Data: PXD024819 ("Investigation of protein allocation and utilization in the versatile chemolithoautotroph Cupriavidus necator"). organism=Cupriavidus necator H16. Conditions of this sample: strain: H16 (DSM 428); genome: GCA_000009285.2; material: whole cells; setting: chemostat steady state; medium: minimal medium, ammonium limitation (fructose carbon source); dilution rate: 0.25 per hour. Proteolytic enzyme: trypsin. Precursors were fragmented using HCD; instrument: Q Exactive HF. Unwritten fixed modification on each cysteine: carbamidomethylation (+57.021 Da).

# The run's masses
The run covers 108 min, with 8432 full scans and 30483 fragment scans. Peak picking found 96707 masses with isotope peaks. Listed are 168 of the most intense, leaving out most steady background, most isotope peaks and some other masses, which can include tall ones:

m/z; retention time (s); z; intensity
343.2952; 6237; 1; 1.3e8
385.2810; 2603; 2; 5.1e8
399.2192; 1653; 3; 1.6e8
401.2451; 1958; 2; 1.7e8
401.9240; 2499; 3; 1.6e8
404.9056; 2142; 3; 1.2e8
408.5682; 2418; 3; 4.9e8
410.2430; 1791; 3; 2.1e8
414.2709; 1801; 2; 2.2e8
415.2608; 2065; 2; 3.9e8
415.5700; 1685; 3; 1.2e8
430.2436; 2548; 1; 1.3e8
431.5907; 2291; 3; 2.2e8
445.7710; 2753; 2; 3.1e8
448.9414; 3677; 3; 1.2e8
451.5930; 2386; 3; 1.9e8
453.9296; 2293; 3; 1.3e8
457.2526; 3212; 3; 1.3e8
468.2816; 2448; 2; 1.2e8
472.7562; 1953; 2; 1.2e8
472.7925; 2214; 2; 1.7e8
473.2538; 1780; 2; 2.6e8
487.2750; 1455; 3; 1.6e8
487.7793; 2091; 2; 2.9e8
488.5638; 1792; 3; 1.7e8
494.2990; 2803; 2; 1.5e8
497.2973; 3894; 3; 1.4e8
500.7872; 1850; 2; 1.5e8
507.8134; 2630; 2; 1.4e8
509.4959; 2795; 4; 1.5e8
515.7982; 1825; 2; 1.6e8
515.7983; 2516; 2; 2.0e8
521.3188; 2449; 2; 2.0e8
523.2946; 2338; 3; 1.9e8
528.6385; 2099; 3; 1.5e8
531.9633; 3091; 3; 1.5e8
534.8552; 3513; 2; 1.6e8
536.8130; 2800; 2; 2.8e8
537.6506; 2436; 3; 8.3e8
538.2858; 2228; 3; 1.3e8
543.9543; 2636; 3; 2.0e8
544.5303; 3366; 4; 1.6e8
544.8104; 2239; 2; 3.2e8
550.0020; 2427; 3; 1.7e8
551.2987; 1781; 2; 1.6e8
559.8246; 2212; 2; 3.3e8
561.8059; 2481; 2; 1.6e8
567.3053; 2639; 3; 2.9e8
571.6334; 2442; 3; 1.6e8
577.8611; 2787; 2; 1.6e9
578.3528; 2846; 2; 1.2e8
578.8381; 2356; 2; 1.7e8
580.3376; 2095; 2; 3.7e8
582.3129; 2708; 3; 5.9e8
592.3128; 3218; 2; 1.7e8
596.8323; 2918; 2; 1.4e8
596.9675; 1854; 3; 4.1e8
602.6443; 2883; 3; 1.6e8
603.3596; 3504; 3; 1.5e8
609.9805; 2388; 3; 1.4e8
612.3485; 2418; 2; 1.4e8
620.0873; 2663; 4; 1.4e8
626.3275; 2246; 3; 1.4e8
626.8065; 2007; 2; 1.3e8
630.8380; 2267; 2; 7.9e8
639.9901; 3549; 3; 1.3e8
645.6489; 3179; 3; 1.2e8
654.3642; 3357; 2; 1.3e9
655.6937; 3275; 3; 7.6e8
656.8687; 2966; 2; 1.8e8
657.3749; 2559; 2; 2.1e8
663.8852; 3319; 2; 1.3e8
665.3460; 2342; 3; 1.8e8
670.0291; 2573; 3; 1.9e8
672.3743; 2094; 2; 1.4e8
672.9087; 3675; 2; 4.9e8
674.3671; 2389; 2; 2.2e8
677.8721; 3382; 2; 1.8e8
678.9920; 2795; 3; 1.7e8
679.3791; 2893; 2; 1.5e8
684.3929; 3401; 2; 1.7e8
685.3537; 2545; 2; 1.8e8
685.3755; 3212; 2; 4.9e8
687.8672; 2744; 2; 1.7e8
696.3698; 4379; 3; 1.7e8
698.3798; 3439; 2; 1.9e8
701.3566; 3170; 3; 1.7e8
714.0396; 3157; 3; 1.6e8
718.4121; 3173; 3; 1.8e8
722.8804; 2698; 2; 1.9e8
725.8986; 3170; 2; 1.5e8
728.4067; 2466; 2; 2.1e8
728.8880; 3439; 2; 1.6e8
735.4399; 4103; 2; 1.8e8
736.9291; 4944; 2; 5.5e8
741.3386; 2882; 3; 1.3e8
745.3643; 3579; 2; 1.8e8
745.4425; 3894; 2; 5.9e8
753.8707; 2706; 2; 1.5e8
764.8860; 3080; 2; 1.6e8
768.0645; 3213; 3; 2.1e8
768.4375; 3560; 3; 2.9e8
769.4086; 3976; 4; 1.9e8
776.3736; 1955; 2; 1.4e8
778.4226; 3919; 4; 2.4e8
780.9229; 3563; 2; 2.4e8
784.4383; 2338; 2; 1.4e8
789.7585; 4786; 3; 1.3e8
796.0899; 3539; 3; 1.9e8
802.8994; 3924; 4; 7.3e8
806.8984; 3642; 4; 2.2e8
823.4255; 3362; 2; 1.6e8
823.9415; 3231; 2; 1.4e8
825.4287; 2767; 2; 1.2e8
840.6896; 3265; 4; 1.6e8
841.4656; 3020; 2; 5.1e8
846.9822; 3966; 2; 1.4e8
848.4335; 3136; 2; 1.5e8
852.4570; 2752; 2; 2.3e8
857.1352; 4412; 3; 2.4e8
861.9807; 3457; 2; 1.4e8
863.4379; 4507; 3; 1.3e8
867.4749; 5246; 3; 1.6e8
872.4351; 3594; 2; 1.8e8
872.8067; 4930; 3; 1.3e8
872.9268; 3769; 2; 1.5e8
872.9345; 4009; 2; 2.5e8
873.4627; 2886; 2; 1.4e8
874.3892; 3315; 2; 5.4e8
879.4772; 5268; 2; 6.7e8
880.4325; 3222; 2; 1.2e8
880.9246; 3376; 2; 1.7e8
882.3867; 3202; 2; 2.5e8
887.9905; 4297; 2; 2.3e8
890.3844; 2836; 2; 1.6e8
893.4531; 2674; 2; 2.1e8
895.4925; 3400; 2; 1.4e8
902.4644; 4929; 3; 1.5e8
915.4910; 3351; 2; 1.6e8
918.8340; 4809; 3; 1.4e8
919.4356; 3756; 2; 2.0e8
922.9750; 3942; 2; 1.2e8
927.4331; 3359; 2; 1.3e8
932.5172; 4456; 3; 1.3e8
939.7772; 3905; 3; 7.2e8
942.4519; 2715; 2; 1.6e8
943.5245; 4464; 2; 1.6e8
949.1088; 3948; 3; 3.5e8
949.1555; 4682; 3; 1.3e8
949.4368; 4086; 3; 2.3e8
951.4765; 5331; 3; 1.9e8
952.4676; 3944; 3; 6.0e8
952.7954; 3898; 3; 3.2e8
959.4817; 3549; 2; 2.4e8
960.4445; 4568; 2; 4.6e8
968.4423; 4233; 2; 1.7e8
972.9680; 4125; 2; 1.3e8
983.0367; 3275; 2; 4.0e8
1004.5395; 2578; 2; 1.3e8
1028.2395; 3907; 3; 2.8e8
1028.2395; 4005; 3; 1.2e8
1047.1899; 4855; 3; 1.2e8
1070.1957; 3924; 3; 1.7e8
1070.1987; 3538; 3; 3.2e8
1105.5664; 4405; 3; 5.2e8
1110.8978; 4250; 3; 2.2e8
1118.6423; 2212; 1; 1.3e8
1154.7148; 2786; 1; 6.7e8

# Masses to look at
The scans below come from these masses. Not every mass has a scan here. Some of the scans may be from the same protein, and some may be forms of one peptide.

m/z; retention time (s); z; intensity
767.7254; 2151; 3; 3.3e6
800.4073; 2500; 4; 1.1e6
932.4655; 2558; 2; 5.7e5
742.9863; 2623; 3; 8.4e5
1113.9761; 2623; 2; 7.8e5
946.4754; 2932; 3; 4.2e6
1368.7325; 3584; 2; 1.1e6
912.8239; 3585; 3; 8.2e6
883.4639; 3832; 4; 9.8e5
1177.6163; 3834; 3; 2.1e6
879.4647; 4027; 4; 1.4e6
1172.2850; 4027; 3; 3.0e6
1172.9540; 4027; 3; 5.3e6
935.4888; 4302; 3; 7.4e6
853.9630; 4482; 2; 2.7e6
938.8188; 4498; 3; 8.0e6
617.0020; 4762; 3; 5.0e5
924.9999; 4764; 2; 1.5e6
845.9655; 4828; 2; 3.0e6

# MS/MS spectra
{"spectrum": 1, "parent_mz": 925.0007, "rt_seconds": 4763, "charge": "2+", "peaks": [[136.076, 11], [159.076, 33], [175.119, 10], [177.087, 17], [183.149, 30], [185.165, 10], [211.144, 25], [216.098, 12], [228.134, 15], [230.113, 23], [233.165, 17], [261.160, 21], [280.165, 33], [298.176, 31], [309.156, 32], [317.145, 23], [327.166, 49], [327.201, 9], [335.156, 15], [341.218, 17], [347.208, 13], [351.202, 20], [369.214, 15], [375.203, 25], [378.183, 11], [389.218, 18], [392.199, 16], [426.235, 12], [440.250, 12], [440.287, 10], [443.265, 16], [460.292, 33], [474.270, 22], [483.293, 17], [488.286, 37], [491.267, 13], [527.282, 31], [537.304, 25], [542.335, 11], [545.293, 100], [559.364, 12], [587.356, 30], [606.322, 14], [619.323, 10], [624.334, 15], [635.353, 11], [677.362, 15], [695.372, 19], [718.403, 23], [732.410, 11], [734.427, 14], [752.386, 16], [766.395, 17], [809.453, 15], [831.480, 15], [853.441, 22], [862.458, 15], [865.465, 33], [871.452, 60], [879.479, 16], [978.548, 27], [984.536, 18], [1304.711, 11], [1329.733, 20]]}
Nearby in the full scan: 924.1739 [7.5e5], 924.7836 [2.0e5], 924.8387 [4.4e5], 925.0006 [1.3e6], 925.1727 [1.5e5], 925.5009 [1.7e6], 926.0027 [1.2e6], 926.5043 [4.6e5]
Leading candidate: LFAGVVFMLPTQPLSAGT
Confidence: 0.99
From: SCP domain-containing protein (PHG342, Q7WX00)
Explained peaks: y2-H2O 159.08 | y2 177.09 | internal-LP-CO 183.15 | internal-LP 211.14 | internal-SAG 216.10 | internal-AGV 228.13 | y3-H2O 230.11 | a2 233.17 | b2 261.16 | internal-PLS-H2O 280.17 | internal-PLS 298.18 | internal-PTQ-H2O 309.16 | y4-H2O 317.15 | internal-PTQ 327.17 | internal-AGVV 327.20 | y4 335.16 | internal-PLSA 369.21 | internal-FAGV 375.20 | internal-VFM 378.18 | b4 389.22 | internal-FML 392.20 | internal-QPLS 426.24 | internal-LPTQ 440.25 | a5 460.29 | b5 488.29 | internal-VFML 491.27 | y6-H2O 527.28 | internal-PTQPL 537.30 | y6 545.29 | a6 559.36 | b6 587.36 | internal-PTQPLS 624.33 | b7 734.43 | y9-H2O 853.44 | b8 865.47 | y9 871.45 | b9 978.55 | y10 984.54 | b12 1304.71

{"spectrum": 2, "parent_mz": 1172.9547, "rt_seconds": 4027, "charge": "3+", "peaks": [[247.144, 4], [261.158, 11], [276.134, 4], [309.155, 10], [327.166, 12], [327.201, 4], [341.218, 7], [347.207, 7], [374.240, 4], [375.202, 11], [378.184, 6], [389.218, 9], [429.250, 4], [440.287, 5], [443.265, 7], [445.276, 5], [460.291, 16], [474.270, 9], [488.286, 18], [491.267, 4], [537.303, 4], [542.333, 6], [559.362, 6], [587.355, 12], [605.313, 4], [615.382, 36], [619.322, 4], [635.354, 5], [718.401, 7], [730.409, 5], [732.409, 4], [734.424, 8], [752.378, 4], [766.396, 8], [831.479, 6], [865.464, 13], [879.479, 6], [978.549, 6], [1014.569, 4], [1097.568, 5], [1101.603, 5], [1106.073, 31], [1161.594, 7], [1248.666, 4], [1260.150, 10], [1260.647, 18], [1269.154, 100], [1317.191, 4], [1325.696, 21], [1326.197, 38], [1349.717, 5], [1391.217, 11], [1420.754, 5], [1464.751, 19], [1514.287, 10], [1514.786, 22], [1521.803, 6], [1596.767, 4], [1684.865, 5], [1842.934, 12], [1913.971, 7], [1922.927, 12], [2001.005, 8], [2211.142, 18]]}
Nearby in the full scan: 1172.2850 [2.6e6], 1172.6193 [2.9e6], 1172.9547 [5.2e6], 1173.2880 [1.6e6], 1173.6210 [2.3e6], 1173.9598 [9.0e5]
Leading candidate: LFAGVVFMLPTQPLSAGTYTATFSGARN(+0.98)GIAINK at M+2
Confidence: 0.90
From: SCP domain-containing protein (PHG342, Q7WX00)
Explained peaks: internal-VF 247.14 | b2 261.16 | internal-FAG 276.13 | internal-PTQ-H2O 309.16 | internal-PTQ 327.17 | internal-AGVV 327.20 | y3 374.24 | internal-FAGV 375.20 | internal-VFM 378.18 | b4 389.22 | y4 445.28 | a5 460.29 | b5 488.29 | internal-VFML 491.27 | internal-PTQPL 537.30 | a6 559.36 | b6 587.36 | y6 615.38 | y7 730.41 | b7 734.42 | b8 865.46 | b9 978.55 | y10 1014.57 | y22-NH3^2 1097.57 | y11 1101.60 | y22^2 1106.07 | y23-NH3^2 1161.59 | y12 1248.67 | y25-H2O^2 1260.15 | y25-NH3^2 1260.65 | y25^2 1269.15 | y26-NH3^2 1317.19 | y26^2 1325.70 | y26^2 M+1 1326.20 | y13 1349.72 | y27^2 1391.22 | y14 1420.75 | y28^2 1464.75 | y29^2 1514.29 | y29^2 M+1 1514.79 | y15 1521.80 | y16 1684.87 | y18 1842.93 | y19 1913.97 | y20 2001.01 | y22 2211.14

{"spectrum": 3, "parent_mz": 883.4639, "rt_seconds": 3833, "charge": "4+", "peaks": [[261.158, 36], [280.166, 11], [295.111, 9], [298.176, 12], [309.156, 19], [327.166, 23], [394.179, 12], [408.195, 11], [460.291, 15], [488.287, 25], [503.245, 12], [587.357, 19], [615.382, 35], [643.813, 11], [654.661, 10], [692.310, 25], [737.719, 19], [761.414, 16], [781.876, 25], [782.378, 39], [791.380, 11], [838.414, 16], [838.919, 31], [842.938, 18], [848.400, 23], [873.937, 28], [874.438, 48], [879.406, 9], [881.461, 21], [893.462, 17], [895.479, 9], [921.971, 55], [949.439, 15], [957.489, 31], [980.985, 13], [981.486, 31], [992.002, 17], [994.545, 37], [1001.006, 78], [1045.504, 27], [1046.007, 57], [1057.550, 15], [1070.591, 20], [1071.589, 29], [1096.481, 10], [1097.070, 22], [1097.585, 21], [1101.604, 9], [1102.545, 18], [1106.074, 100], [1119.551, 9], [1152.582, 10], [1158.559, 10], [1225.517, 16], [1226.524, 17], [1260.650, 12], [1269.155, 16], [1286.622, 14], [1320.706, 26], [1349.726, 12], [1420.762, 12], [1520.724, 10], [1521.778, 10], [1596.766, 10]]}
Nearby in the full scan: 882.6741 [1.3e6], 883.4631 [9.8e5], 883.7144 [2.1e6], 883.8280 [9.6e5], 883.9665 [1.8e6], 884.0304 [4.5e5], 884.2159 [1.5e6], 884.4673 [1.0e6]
Compared with scan 1, the neutral mass is about 1681.84 Da heavier. Recurring here: scan 1's b2, b5 and b6.
Leading candidate: LFAGVVFM(+15.99)LPTQPLSAGTYTATFSGARN(+0.98)GIAINK
Confidence: 0.90
From: SCP domain-containing protein (PHG342, Q7WX00)
Explained peaks: b2 261.16 | internal-PLS-H2O 280.17 | internal-FM(+15.99) 295.11 | internal-PLS 298.18 | internal-PTQ-H2O 309.16 | internal-PTQ 327.17 | internal-VFM(+15.99) 394.18 | internal-FM(+15.99)L 408.20 | a5 460.29 | b5 488.29 | b6 587.36 | y6 615.38 | y22^3 737.72 | y16^2 842.94 | b8 881.46 | y17^2 893.46 | y18^2 921.97 | y19^2 957.49 | y20-H2O^2 992.00 | b9 994.55 | y20^2 1001.01 | y21^2 1057.55 | y22-H2O^2 1097.07 | y11 1101.60 | y22^2 1106.07 | y25-NH3^2 1260.65 | y25^2 1269.16 | b12 1320.71 | y13 1349.73 | y14 1420.76

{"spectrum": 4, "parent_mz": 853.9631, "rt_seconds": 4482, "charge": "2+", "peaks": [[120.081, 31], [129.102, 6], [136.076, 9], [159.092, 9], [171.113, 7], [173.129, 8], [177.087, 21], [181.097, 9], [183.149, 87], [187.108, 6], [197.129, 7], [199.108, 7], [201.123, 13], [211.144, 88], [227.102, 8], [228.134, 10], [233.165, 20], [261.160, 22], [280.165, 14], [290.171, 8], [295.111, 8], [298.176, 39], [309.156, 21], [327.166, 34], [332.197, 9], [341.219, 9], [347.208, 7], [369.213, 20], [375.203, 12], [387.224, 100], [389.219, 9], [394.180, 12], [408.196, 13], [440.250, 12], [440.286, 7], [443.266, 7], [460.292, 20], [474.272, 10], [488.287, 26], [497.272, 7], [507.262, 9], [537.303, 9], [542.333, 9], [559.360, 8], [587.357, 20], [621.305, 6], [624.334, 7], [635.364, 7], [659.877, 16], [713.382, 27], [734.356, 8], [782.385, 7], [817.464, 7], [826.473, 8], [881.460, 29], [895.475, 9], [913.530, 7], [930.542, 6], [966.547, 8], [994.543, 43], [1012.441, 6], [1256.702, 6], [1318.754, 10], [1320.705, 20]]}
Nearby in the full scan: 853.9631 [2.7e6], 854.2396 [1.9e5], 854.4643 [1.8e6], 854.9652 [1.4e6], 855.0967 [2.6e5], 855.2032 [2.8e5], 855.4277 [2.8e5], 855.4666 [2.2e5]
Compared with scan 1, the neutral mass is about 142.08 Da lighter. Shared peaks include that scan's b2, b4, b5 and b6.
Leading candidate: LFAGVVFM(+15.99)LPTQPLSA
Confidence: 0.99
From: SCP domain-containing protein (PHG342, Q7WX00)
Explained peaks: Imm-F 120.08 | y2 177.09 | internal-AGV 228.13 | a2 233.17 | b2 261.16 | internal-PLS-H2O 280.17 | y3 290.17 | internal-PLS 298.18 | internal-PTQ-H2O 309.16 | internal-PTQ 327.17 | b3 332.20 | y4-H2O 369.21 | internal-FAGV 375.20 | y4 387.22 | b4 389.22 | internal-VFM(+15.99) 394.18 | internal-FM(+15.99)L 408.20 | internal-LPTQ 440.25 | a5 460.29 | b5 488.29 | y5-H2O 497.27 | internal-VFM(+15.99)L 507.26 | internal-PTQPL 537.30 | a6 559.36 | b6 587.36 | internal-PTQPLS 624.33 | y7 713.38 | b8-CH4SO 817.46 | y8 826.47 | b8 881.46 | b9-CH4SO 930.54 | a9 966.55 | b9 994.54 | b12-CH4SO 1256.70 | b12 1320.71

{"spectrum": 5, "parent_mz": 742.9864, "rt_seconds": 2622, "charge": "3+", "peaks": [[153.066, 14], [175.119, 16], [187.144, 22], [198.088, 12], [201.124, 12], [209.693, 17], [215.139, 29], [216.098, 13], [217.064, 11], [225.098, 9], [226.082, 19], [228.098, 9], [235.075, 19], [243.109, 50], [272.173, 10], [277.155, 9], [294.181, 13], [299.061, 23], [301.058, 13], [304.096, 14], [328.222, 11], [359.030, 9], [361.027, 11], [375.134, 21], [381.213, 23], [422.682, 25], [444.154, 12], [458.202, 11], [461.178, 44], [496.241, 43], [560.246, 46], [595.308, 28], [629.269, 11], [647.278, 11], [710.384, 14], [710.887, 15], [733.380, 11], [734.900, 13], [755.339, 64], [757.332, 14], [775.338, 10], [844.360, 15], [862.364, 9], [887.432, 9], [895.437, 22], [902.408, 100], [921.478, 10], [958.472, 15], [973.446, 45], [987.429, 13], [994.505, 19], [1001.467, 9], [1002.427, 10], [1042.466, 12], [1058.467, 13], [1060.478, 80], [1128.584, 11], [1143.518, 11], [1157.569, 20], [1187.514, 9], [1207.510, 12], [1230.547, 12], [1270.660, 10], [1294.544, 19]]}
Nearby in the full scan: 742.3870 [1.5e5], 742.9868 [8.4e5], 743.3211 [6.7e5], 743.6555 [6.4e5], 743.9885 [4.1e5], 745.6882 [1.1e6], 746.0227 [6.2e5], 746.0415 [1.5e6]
Leading candidate: NQW(+31.99)VSQSASM(+15.99)SAFCVDSFK
Confidence: 0.90
From: SCP domain-containing protein (PHG342, Q7WX00)
Explained peaks: internal-SQ-H2O 198.09 | internal-SQ 216.10 | internal-SM(+15.99)-H2O 217.06 | b2-H2O 225.10 | b2-NH3 226.08 | internal-SM(+15.99) 235.08 | b2 243.11 | y2-NH3 277.16 | y2 294.18 | internal-CVD 375.13 | y3 381.21 | b3-NH3 444.15 | b3 461.18 | y4 496.24 | b4 560.25 | y5 595.31 | b5-H2O 629.27 | b5 647.28 | y6 755.34 | b6-H2O 757.33 | b6 775.34 | b7-H2O 844.36 | b7 862.36 | y7 902.41 | y8 973.45 | b9-H2O 1002.43 | y9-H2O 1042.47 | y9 1060.48 | y10-CH4SO 1143.52 | y10 1207.51 | y11-CH4SO 1230.55 | y11 1294.54

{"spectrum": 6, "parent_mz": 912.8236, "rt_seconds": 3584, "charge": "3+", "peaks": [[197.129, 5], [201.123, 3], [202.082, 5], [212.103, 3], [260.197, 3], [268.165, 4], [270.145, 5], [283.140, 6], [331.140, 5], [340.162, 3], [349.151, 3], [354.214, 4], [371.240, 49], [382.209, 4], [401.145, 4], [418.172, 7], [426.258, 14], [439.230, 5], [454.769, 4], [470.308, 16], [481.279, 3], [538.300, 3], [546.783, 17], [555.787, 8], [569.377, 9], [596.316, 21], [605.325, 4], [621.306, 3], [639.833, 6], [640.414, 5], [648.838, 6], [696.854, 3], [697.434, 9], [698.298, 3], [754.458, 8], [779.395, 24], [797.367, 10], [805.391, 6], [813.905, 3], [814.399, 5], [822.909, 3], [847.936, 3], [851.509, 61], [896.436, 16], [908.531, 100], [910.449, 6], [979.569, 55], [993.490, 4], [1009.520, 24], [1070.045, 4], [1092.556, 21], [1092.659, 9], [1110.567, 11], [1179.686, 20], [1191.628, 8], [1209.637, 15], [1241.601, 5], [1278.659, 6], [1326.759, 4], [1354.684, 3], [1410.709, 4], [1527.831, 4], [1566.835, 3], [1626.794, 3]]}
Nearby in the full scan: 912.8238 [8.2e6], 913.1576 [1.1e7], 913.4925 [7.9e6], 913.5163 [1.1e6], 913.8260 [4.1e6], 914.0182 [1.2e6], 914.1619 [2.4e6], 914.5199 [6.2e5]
Leading candidate: VPAPESTDVLTVSNFSLAGPGGAVVPVR
Confidence: 0.98
From: SCP domain-containing protein (PHG342, Q7WX00)
Explained peaks: b2 197.13 | internal-TV 201.12 | internal-SN 202.08 | internal-GPG 212.10 | b3 268.17 | internal-AGPG 283.14 | internal-SNF-H2O 331.14 | internal-SNF 349.15 | y3-NH3 354.21 | y3 371.24 | internal-PGGAV 382.21 | y9^2 426.26 | y10^2 454.77 | y4 470.31 | internal-PGGAVV 481.28 | y5 569.38 | y6 640.41 | y7 697.43 | y8 754.46 | b8 797.37 | y9 851.51 | b9 896.44 | y10 908.53 | y11 979.57 | b10 1009.52 | b11-H2O 1092.56 | y12 1092.66 | b11 1110.57 | y13 1179.69 | b12-H2O 1191.63 | b12 1209.64 | b13-H2O 1278.66 | y14 1326.76 | b14 1410.71 | y16 1527.83 | b16-H2O 1626.79

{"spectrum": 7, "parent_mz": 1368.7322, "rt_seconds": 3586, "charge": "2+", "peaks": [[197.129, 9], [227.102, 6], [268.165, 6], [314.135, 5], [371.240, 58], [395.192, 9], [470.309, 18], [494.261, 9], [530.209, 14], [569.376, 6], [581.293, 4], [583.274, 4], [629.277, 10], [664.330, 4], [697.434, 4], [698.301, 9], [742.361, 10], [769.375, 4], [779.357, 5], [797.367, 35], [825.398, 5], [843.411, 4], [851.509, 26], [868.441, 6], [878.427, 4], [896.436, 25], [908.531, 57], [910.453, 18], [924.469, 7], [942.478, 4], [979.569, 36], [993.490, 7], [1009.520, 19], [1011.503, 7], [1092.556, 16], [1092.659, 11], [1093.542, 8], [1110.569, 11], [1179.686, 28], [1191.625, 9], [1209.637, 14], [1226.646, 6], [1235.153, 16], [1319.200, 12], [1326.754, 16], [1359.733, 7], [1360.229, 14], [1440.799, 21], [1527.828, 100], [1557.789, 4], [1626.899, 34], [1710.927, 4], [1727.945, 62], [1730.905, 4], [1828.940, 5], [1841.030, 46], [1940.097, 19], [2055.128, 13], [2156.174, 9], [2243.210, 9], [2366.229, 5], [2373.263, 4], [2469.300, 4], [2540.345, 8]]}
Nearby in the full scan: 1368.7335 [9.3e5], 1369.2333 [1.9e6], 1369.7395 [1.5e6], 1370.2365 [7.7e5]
Same neutral mass as scan 6, in a different charge state and at about the same time. Shared peaks include that scan's y7, y9, y10, y11, y12, y13, y14 and y16.
Leading candidate: VPAPESTDVLTVSNFSLAGPGGAVVPVR
Confidence: 0.99
From: SCP domain-containing protein (PHG342, Q7WX00)
Explained peaks: b2 197.13 | internal-PE 227.10 | b3 268.17 | internal-PES 314.14 | y3 371.24 | internal-PAPE 395.19 | y4 470.31 | b5 494.26 | internal-PESTD 530.21 | y5 569.38 | b6 581.29 | internal-PAPEST 583.27 | internal-PESTDV 629.28 | b7-H2O 664.33 | y7 697.43 | a8 769.38 | b8-H2O 779.36 | b8 797.37 | y9 851.51 | a9 868.44 | b9-H2O 878.43 | b9 896.44 | y10 908.53 | y11 979.57 | b10 1009.52 | b11-H2O 1092.56 | y12 1092.66 | b11 1110.57 | y13 1179.69 | b12-H2O 1191.63 | b12 1209.64 | y25-NH3^2 1226.65 | y25^2 1235.15 | y27^2 1319.20 | y14 1326.75 | precursor-H2O^2 1359.73 | precursor-NH3^2 1360.23 | y15 1440.80 | y16 1527.83 | b15 1557.79 | y17 1626.90 | y18-NH3 1710.93 | y18 1727.95 | b18 1828.94 | y19 1841.03 | y20 1940.10 | y21 2055.13 | y22 2156.17 | y23 2243.21 | b25 2366.23 | y25 2469.30 | y26 2540.35

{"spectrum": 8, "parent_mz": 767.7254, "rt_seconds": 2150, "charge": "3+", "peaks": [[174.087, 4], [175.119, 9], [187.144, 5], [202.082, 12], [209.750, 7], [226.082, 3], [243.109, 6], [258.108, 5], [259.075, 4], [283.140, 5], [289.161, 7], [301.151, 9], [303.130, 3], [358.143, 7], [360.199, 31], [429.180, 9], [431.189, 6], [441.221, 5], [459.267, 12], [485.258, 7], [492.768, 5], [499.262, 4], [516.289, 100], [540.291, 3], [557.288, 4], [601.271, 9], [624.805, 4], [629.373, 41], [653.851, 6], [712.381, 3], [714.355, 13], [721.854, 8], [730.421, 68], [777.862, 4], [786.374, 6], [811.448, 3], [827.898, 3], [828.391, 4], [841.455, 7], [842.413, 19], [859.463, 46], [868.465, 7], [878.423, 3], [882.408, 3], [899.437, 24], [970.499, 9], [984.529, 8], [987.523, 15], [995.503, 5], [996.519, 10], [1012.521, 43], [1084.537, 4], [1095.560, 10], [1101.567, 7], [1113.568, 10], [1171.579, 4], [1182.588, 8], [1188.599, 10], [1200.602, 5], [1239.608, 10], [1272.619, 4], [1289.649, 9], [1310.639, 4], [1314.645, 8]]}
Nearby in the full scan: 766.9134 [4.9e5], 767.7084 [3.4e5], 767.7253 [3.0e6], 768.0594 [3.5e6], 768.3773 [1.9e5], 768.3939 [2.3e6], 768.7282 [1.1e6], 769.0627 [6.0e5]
Leading candidate: NSVYHLQGITSNQETIGVANR
Confidence: 0.99
From: SCP domain-containing protein (PHG342, Q7WX00)
Explained peaks: a2 174.09 | y1 175.12 | b2 202.08 | internal-NQ 243.11 | internal-QE 258.11 | b3-H2O 283.14 | y2 289.16 | b3 301.15 | internal-TSN 303.13 | y3 360.20 | internal-TSNQ 431.19 | b8-H2O^2 441.22 | y4 459.27 | y9-H2O^2 485.26 | y5-NH3 499.26 | y5 516.29 | b10^2 557.29 | b5 601.27 | y6 629.37 | b6 714.36 | b13^2 721.85 | y7 730.42 | b14-NH3^2 777.86 | b14^2 786.37 | b15-H2O^2 827.90 | b15-NH3^2 828.39 | y8-H2O 841.46 | b7 842.41 | y8 859.46 | b8-NH3 882.41 | b8 899.44 | y9-NH3 970.50 | a9 984.53 | y9 987.52 | b9-NH3 995.50 | b9 1012.52 | y10-NH3 1084.54 | b10-H2O 1095.56 | y10 1101.57 | b10 1113.57 | y11-NH3 1171.58 | b11-H2O 1182.59 | y11 1188.60 | b11 1200.60 | y12-NH3 1272.62 | y12 1289.65 | b12 1314.65
Apparently also in the isolation window: QM(+15.99)VAVIACTAGGEGAGSLAVHER [z=3] - y4 540.29 | y8 868.47 | y10 996.52 | y13 1239.61 | y14 1310.64

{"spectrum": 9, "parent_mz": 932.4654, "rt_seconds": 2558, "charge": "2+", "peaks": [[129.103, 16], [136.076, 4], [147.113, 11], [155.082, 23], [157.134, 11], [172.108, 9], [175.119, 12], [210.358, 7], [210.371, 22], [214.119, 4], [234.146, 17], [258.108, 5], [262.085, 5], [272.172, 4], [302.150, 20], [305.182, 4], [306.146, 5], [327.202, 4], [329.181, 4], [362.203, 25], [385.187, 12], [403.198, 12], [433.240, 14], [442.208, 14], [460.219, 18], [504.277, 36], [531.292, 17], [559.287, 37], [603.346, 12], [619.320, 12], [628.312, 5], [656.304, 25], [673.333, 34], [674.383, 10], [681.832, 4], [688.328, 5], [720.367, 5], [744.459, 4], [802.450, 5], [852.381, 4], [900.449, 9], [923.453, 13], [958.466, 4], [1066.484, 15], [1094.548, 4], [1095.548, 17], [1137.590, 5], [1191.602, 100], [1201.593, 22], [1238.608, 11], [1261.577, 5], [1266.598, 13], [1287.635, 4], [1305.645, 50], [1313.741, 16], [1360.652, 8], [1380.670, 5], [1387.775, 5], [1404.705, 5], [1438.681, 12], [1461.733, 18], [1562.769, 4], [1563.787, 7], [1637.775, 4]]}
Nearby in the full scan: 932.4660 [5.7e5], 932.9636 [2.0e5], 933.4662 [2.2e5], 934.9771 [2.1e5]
Leading candidate: PGFTGVNPYEQAVAAGASK
Confidence: 0.99
From: SCP domain-containing protein (PHG342, Q7WX00)
Explained peaks: y1-H2O 129.10 | Imm-Y 136.08 | y1 147.11 | b2 155.08 | internal-VN 214.12 | y2 234.15 | internal-EQ 258.11 | b3 302.15 | y3 305.18 | internal-GFT 306.15 | y4 362.20 | b4-H2O 385.19 | b4 403.20 | y5 433.24 | b5-H2O 442.21 | b5 460.22 | y6 504.28 | a6 531.29 | b6 559.29 | y7 603.35 | b7-NH3 656.30 | b7 673.33 | y8 674.38 | internal-PYEQAV 688.33 | y9 802.45 | precursor-H2O^2 923.45 | y11 1094.55 | y12 1191.60 | b12 1261.58 | y13-H2O 1287.64 | y13 1305.65 | b13 1360.65 | y14 1404.71 | y15 1461.73 | y16 1562.77

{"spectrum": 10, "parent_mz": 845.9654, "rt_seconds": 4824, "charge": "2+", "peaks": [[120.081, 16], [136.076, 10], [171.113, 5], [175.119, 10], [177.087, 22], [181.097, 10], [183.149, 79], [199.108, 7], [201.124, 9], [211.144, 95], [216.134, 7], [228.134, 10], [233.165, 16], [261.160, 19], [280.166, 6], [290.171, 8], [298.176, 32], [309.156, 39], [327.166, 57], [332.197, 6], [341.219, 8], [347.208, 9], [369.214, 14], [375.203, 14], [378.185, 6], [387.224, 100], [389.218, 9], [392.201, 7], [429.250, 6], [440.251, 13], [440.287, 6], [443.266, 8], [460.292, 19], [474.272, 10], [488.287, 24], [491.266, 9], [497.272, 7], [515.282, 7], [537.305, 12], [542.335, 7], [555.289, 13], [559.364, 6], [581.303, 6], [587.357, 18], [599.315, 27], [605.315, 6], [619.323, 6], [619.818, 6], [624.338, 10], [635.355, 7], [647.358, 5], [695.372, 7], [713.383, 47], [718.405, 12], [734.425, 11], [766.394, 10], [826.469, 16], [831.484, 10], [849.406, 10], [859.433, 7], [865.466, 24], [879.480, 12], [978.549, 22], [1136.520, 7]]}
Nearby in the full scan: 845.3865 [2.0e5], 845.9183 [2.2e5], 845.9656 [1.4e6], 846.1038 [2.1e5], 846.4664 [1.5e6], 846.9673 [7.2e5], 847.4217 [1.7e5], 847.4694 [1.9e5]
Against scan 4, this peptide measures about 16.00 Da lighter. The peaks in common include that scan's b4, b5, b6, y2, y3, y4, y7 and y8. Shifted by that mass: that scan's b8 to 865.47, b9 to 978.55.
Leading candidate: LFAGVVFMLPTQPLSA
Confidence: 0.99
From: SCP domain-containing protein (PHG342, Q7WX00)
Explained peaks: Imm-F 120.08 | y2 177.09 | internal-AGV 228.13 | a2 233.17 | b2 261.16 | internal-PLS-H2O 280.17 | y3 290.17 | internal-PLS 298.18 | internal-PTQ-H2O 309.16 | internal-PTQ 327.17 | b3 332.20 | y4-H2O 369.21 | internal-FAGV 375.20 | internal-VFM 378.19 | y4 387.22 | b4 389.22 | internal-FML 392.20 | internal-LPTQ 440.25 | a5 460.29 | b5 488.29 | internal-VFML 491.27 | y5-H2O 497.27 | y5 515.28 | internal-PTQPL 537.31 | a6 559.36 | b6 587.36 | internal-PTQPLS 624.34 | y7-H2O 695.37 | y7 713.38 | b7 734.43 | y8 826.47 | b8 865.47 | b9 978.55

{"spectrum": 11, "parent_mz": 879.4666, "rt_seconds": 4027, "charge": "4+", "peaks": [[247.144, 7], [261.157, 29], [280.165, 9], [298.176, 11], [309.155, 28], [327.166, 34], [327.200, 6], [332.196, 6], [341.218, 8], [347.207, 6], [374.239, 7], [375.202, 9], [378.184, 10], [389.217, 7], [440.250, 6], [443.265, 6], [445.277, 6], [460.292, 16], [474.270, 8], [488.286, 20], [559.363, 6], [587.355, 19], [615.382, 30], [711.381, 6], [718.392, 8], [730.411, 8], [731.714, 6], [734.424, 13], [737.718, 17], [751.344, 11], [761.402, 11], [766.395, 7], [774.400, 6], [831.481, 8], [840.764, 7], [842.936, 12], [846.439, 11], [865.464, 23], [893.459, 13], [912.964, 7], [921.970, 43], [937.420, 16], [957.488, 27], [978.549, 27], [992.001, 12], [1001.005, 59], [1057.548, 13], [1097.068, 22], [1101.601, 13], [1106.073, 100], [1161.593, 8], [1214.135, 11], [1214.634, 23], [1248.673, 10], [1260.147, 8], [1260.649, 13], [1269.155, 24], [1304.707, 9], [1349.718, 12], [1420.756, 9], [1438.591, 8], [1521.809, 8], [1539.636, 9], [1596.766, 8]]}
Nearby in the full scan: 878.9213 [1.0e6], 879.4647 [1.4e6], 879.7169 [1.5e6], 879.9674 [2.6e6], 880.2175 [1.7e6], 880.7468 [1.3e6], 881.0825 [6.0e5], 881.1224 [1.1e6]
Against scan 3, the neutral mass is about 15.99 Da lighter. The peaks in common include scan 3's y17^2, y18^2, y19^2, y20^2, y21^2, y22^2, y22^3 and y25^2. Moved by the same mass: that scan's b8 to 865.46, b9 to 978.55, b12 to 1304.71.
Leading candidate: LFAGVVFMLPTQPLSAGTYTATFSGARN(+0.98)GIAINK
Confidence: 0.98
From: SCP domain-containing protein (PHG342, Q7WX00)
Explained peaks: internal-VF 247.14 | b2 261.16 | internal-PLS-H2O 280.17 | internal-PLS 298.18 | internal-PTQ-H2O 309.16 | internal-PTQ 327.17 | internal-AGVV 327.20 | b3 332.20 | y3 374.24 | internal-FAGV 375.20 | internal-VFM 378.18 | b4 389.22 | internal-LPTQ 440.25 | y4 445.28 | a5 460.29 | b5 488.29 | a6 559.36 | b6 587.36 | y6 615.38 | y7 730.41 | b7 734.42 | y22^3 737.72 | y15^2 761.40 | y16^2 842.94 | y25^3 846.44 | b8 865.46 | y17^2 893.46 | y18-H2O^2 912.96 | y18^2 921.97 | y19^2 957.49 | b9 978.55 | y20-H2O^2 992.00 | y20^2 1001.01 | y21^2 1057.55 | y22-H2O^2 1097.07 | y11 1101.60 | y22^2 1106.07 | y23-NH3^2 1161.59 | y12 1248.67 | y25-H2O^2 1260.15 | y25-NH3^2 1260.65 | y25^2 1269.16 | b12 1304.71 | y13 1349.72 | y14 1420.76 | y15 1521.81

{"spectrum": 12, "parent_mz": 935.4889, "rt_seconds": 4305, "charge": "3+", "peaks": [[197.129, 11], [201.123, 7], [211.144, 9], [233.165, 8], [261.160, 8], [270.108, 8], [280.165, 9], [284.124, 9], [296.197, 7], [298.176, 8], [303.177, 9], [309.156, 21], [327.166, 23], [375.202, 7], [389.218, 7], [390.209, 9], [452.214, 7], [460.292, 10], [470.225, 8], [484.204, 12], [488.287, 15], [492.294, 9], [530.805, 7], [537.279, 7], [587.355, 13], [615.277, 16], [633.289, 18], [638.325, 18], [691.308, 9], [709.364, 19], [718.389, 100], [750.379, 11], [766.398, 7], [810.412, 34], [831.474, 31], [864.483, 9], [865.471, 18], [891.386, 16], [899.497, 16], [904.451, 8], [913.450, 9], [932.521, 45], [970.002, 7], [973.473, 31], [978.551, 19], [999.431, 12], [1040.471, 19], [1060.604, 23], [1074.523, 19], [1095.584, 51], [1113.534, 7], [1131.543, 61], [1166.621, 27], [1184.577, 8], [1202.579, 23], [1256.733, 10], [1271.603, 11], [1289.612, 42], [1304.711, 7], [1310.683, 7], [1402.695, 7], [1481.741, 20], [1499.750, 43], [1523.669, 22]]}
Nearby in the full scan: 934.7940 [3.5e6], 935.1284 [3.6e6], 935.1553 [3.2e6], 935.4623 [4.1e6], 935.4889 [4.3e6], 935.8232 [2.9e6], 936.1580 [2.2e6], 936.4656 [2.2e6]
Leading candidate: LFAGVVFMLPTQPLSAGTYTATFSGAR at M+1
Confidence: 0.99
From: SCP domain-containing protein (PHG342, Q7WX00)
Explained peaks: internal-LS 201.12 | internal-LP 211.14 | a2 233.17 | b2 261.16 | internal-PLS-H2O 280.17 | internal-PLS 298.18 | y3 303.18 | internal-PTQ-H2O 309.16 | internal-PTQ 327.17 | internal-FAGV 375.20 | b4 389.22 | y4 390.21 | a5 460.29 | b5 488.29 | y5 537.28 | b6 587.36 | y6 638.33 | y7 709.36 | y15^2 750.38 | y8 810.41 | b8 865.47 | y18-H2O^2 904.45 | y18^2 913.45 | y19^2 970.00 | y9 973.47 | b9 978.55 | y10 1074.52 | y11-H2O 1113.53 | y11 1131.54 | y12-H2O 1184.58 | y12 1202.58 | y13-H2O 1271.60 | y13 1289.61 | b12 1304.71 | y14 1402.70 | y15-H2O 1481.74 | y15 1499.75

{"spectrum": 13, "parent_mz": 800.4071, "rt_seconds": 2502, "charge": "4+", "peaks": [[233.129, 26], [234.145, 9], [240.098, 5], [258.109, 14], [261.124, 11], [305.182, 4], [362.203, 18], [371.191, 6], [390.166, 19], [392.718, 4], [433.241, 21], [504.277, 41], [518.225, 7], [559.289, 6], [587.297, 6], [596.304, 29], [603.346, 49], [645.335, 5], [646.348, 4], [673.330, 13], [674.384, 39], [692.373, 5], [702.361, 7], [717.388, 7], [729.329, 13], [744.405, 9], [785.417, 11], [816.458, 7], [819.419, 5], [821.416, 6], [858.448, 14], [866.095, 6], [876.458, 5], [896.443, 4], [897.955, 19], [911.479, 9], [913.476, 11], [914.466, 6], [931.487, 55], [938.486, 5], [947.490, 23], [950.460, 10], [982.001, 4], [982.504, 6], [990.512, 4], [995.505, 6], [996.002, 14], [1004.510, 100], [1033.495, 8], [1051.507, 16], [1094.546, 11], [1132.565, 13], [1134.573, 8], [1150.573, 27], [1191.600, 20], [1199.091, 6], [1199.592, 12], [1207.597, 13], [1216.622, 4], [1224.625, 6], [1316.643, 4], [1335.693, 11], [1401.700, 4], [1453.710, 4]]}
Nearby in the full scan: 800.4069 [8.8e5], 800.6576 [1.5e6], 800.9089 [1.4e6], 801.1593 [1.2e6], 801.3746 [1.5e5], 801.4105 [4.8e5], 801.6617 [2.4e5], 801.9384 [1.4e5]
Against scan 9, this peptide measures about 1334.68 Da heavier. The peaks in common include scan 9's y3, y4, y5, y6, y7, y8, y11 and y12.
Leading candidate: AN(+0.98)ALLAHEETVGKPGFTGVNPYEQAVAAGASK
Confidence: 0.95
From: SCP domain-containing protein (PHG342, Q7WX00)
Explained peaks: internal-PY-CO 233.13 | y2 234.15 | b3-H2O 240.10 | b3 258.11 | internal-PY 261.12 | y3 305.18 | y4 362.20 | b4 371.19 | internal-PYE 390.17 | y9-H2O^2 392.72 | y5 433.24 | y6 504.28 | internal-PYEQ 518.23 | internal-PGFTGV 559.29 | y12-H2O^2 587.30 | y12^2 596.30 | y7 603.35 | y8 674.38 | b7 692.37 | b21^3 702.36 | y9-NH3 785.42 | b8 821.42 | b25^3 866.10 | b18^2 897.96 | y10-H2O 913.48 | y10-NH3 914.47 | y10 931.49 | b19-H2O^2 938.49 | b19^2 947.49 | b9 950.46 | b20-H2O^2 995.51 | b20-NH3^2 996.00 | b20^2 1004.51 | b10-H2O 1033.50 | b10 1051.51 | y11 1094.55 | b11-H2O 1132.57 | b22^2 1134.57 | b11 1150.57 | y12 1191.60 | b23^2 1199.09 | b23^2 M+1 1199.59 | b12 1207.60 | b13 1335.69

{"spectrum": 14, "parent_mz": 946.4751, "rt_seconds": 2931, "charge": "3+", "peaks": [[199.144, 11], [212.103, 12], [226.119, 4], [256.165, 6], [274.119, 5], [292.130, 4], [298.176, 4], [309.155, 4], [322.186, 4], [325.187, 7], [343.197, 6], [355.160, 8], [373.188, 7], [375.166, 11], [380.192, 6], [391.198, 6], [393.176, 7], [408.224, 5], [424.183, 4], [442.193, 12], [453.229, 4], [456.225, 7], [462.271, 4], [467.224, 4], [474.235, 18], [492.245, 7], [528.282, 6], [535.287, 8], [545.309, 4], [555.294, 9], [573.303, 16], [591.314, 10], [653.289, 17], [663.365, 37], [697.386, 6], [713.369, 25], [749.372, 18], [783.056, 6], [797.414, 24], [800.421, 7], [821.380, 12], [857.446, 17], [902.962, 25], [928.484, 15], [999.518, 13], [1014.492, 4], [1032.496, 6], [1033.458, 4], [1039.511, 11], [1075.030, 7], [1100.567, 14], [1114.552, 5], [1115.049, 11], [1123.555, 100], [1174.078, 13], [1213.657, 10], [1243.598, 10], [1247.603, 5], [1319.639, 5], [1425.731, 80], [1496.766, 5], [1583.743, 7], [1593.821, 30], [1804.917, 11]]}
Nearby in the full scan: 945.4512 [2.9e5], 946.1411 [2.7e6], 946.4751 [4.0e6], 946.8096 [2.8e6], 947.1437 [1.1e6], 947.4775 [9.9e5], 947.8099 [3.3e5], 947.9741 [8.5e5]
Leading candidate: VVGSFTPAGESPNPAPDLTAAGHPIMFR at M+1
Confidence: 0.99
From: SCP domain-containing protein (PHG342, Q7WX00)
Explained peaks: b2 199.14 | internal-PN 212.10 | internal-PAG 226.12 | b3 256.17 | internal-GSF-H2O 274.12 | internal-GSF 292.13 | internal-PNP 309.16 | y2 322.19 | b4-H2O 325.19 | b4 343.20 | internal-PAGE 355.16 | internal-PNPA 380.19 | internal-VGSF 391.20 | internal-GSFT 393.18 | internal-PAGES 442.19 | y3 453.23 | b6-H2O 573.30 | b6 591.31 | y5 663.37 | y13^2 713.37 | y15^2 797.41 | y6 800.42 | y7 857.45 | y17^2 902.96 | y8 928.48 | y9 999.52 | b11-H2O 1014.49 | b11 1032.50 | y20^2 1039.51 | y21^2 1075.03 | y10 1100.57 | y22-H2O^2 1114.55 | y22-NH3^2 1115.05 | y22^2 1123.56 | y23^2 1174.08 | y11 1213.66 | b13 1243.60 | y24^2 1247.60 | y26^2 1319.64 | y13 1425.73 | y14 1496.77 | y15 1593.82 | y17 1804.92

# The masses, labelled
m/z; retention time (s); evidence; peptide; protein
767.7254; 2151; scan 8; NSVYHLQGITSNQETIGVANR; PHG342
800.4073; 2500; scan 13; AN(+0.98)ALLAHEETVGKPGFTGVNPYEQAVAAGASK; PHG342
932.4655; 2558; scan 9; PGFTGVNPYEQAVAAGASK; PHG342
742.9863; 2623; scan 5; NQW(+31.99)VSQSASM(+15.99)SAFCVDSFK; PHG342
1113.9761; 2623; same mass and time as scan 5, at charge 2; NQW(+31.99)VSQSASM(+15.99)SAFCVDSFK; PHG342
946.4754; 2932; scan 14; VVGSFTPAGESPNPAPDLTAAGHPIMFR at M+1; PHG342
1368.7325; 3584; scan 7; VPAPESTDVLTVSNFSLAGPGGAVVPVR; PHG342
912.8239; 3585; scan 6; VPAPESTDVLTVSNFSLAGPGGAVVPVR; PHG342
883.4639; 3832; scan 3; LFAGVVFM(+15.99)LPTQPLSAGTYTATFSGARN(+0.98)GIAINK; PHG342
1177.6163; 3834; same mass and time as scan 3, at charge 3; LFAGVVFM(+15.99)LPTQPLSAGTYTATFSGARN(+0.98)GIAINK; PHG342
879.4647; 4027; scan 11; LFAGVVFMLPTQPLSAGTYTATFSGARN(+0.98)GIAINK; PHG342
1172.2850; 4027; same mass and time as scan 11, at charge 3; LFAGVVFMLPTQPLSAGTYTATFSGARN(+0.98)GIAINK; PHG342
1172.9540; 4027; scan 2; LFAGVVFMLPTQPLSAGTYTATFSGARN(+0.98)GIAINK at M+2; PHG342
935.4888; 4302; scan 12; LFAGVVFMLPTQPLSAGTYTATFSGAR at M+1; PHG342
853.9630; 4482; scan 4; LFAGVVFM(+15.99)LPTQPLSA; PHG342
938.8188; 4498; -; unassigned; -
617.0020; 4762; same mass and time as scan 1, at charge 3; LFAGVVFMLPTQPLSAGT; PHG342
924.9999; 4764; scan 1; LFAGVVFMLPTQPLSAGT; PHG342
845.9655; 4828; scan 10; LFAGVVFMLPTQPLSA; PHG342

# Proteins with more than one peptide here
- Scans 1, 2, 3, 4, 5, 6, 7, 8, 9, 10, 11, 12, 13 and 14: 10 peptides of SCP domain-containing protein (PHG342, Q7WX00). These scans cover residues 130-201, 245-300 and 321-354 of its 361 residues.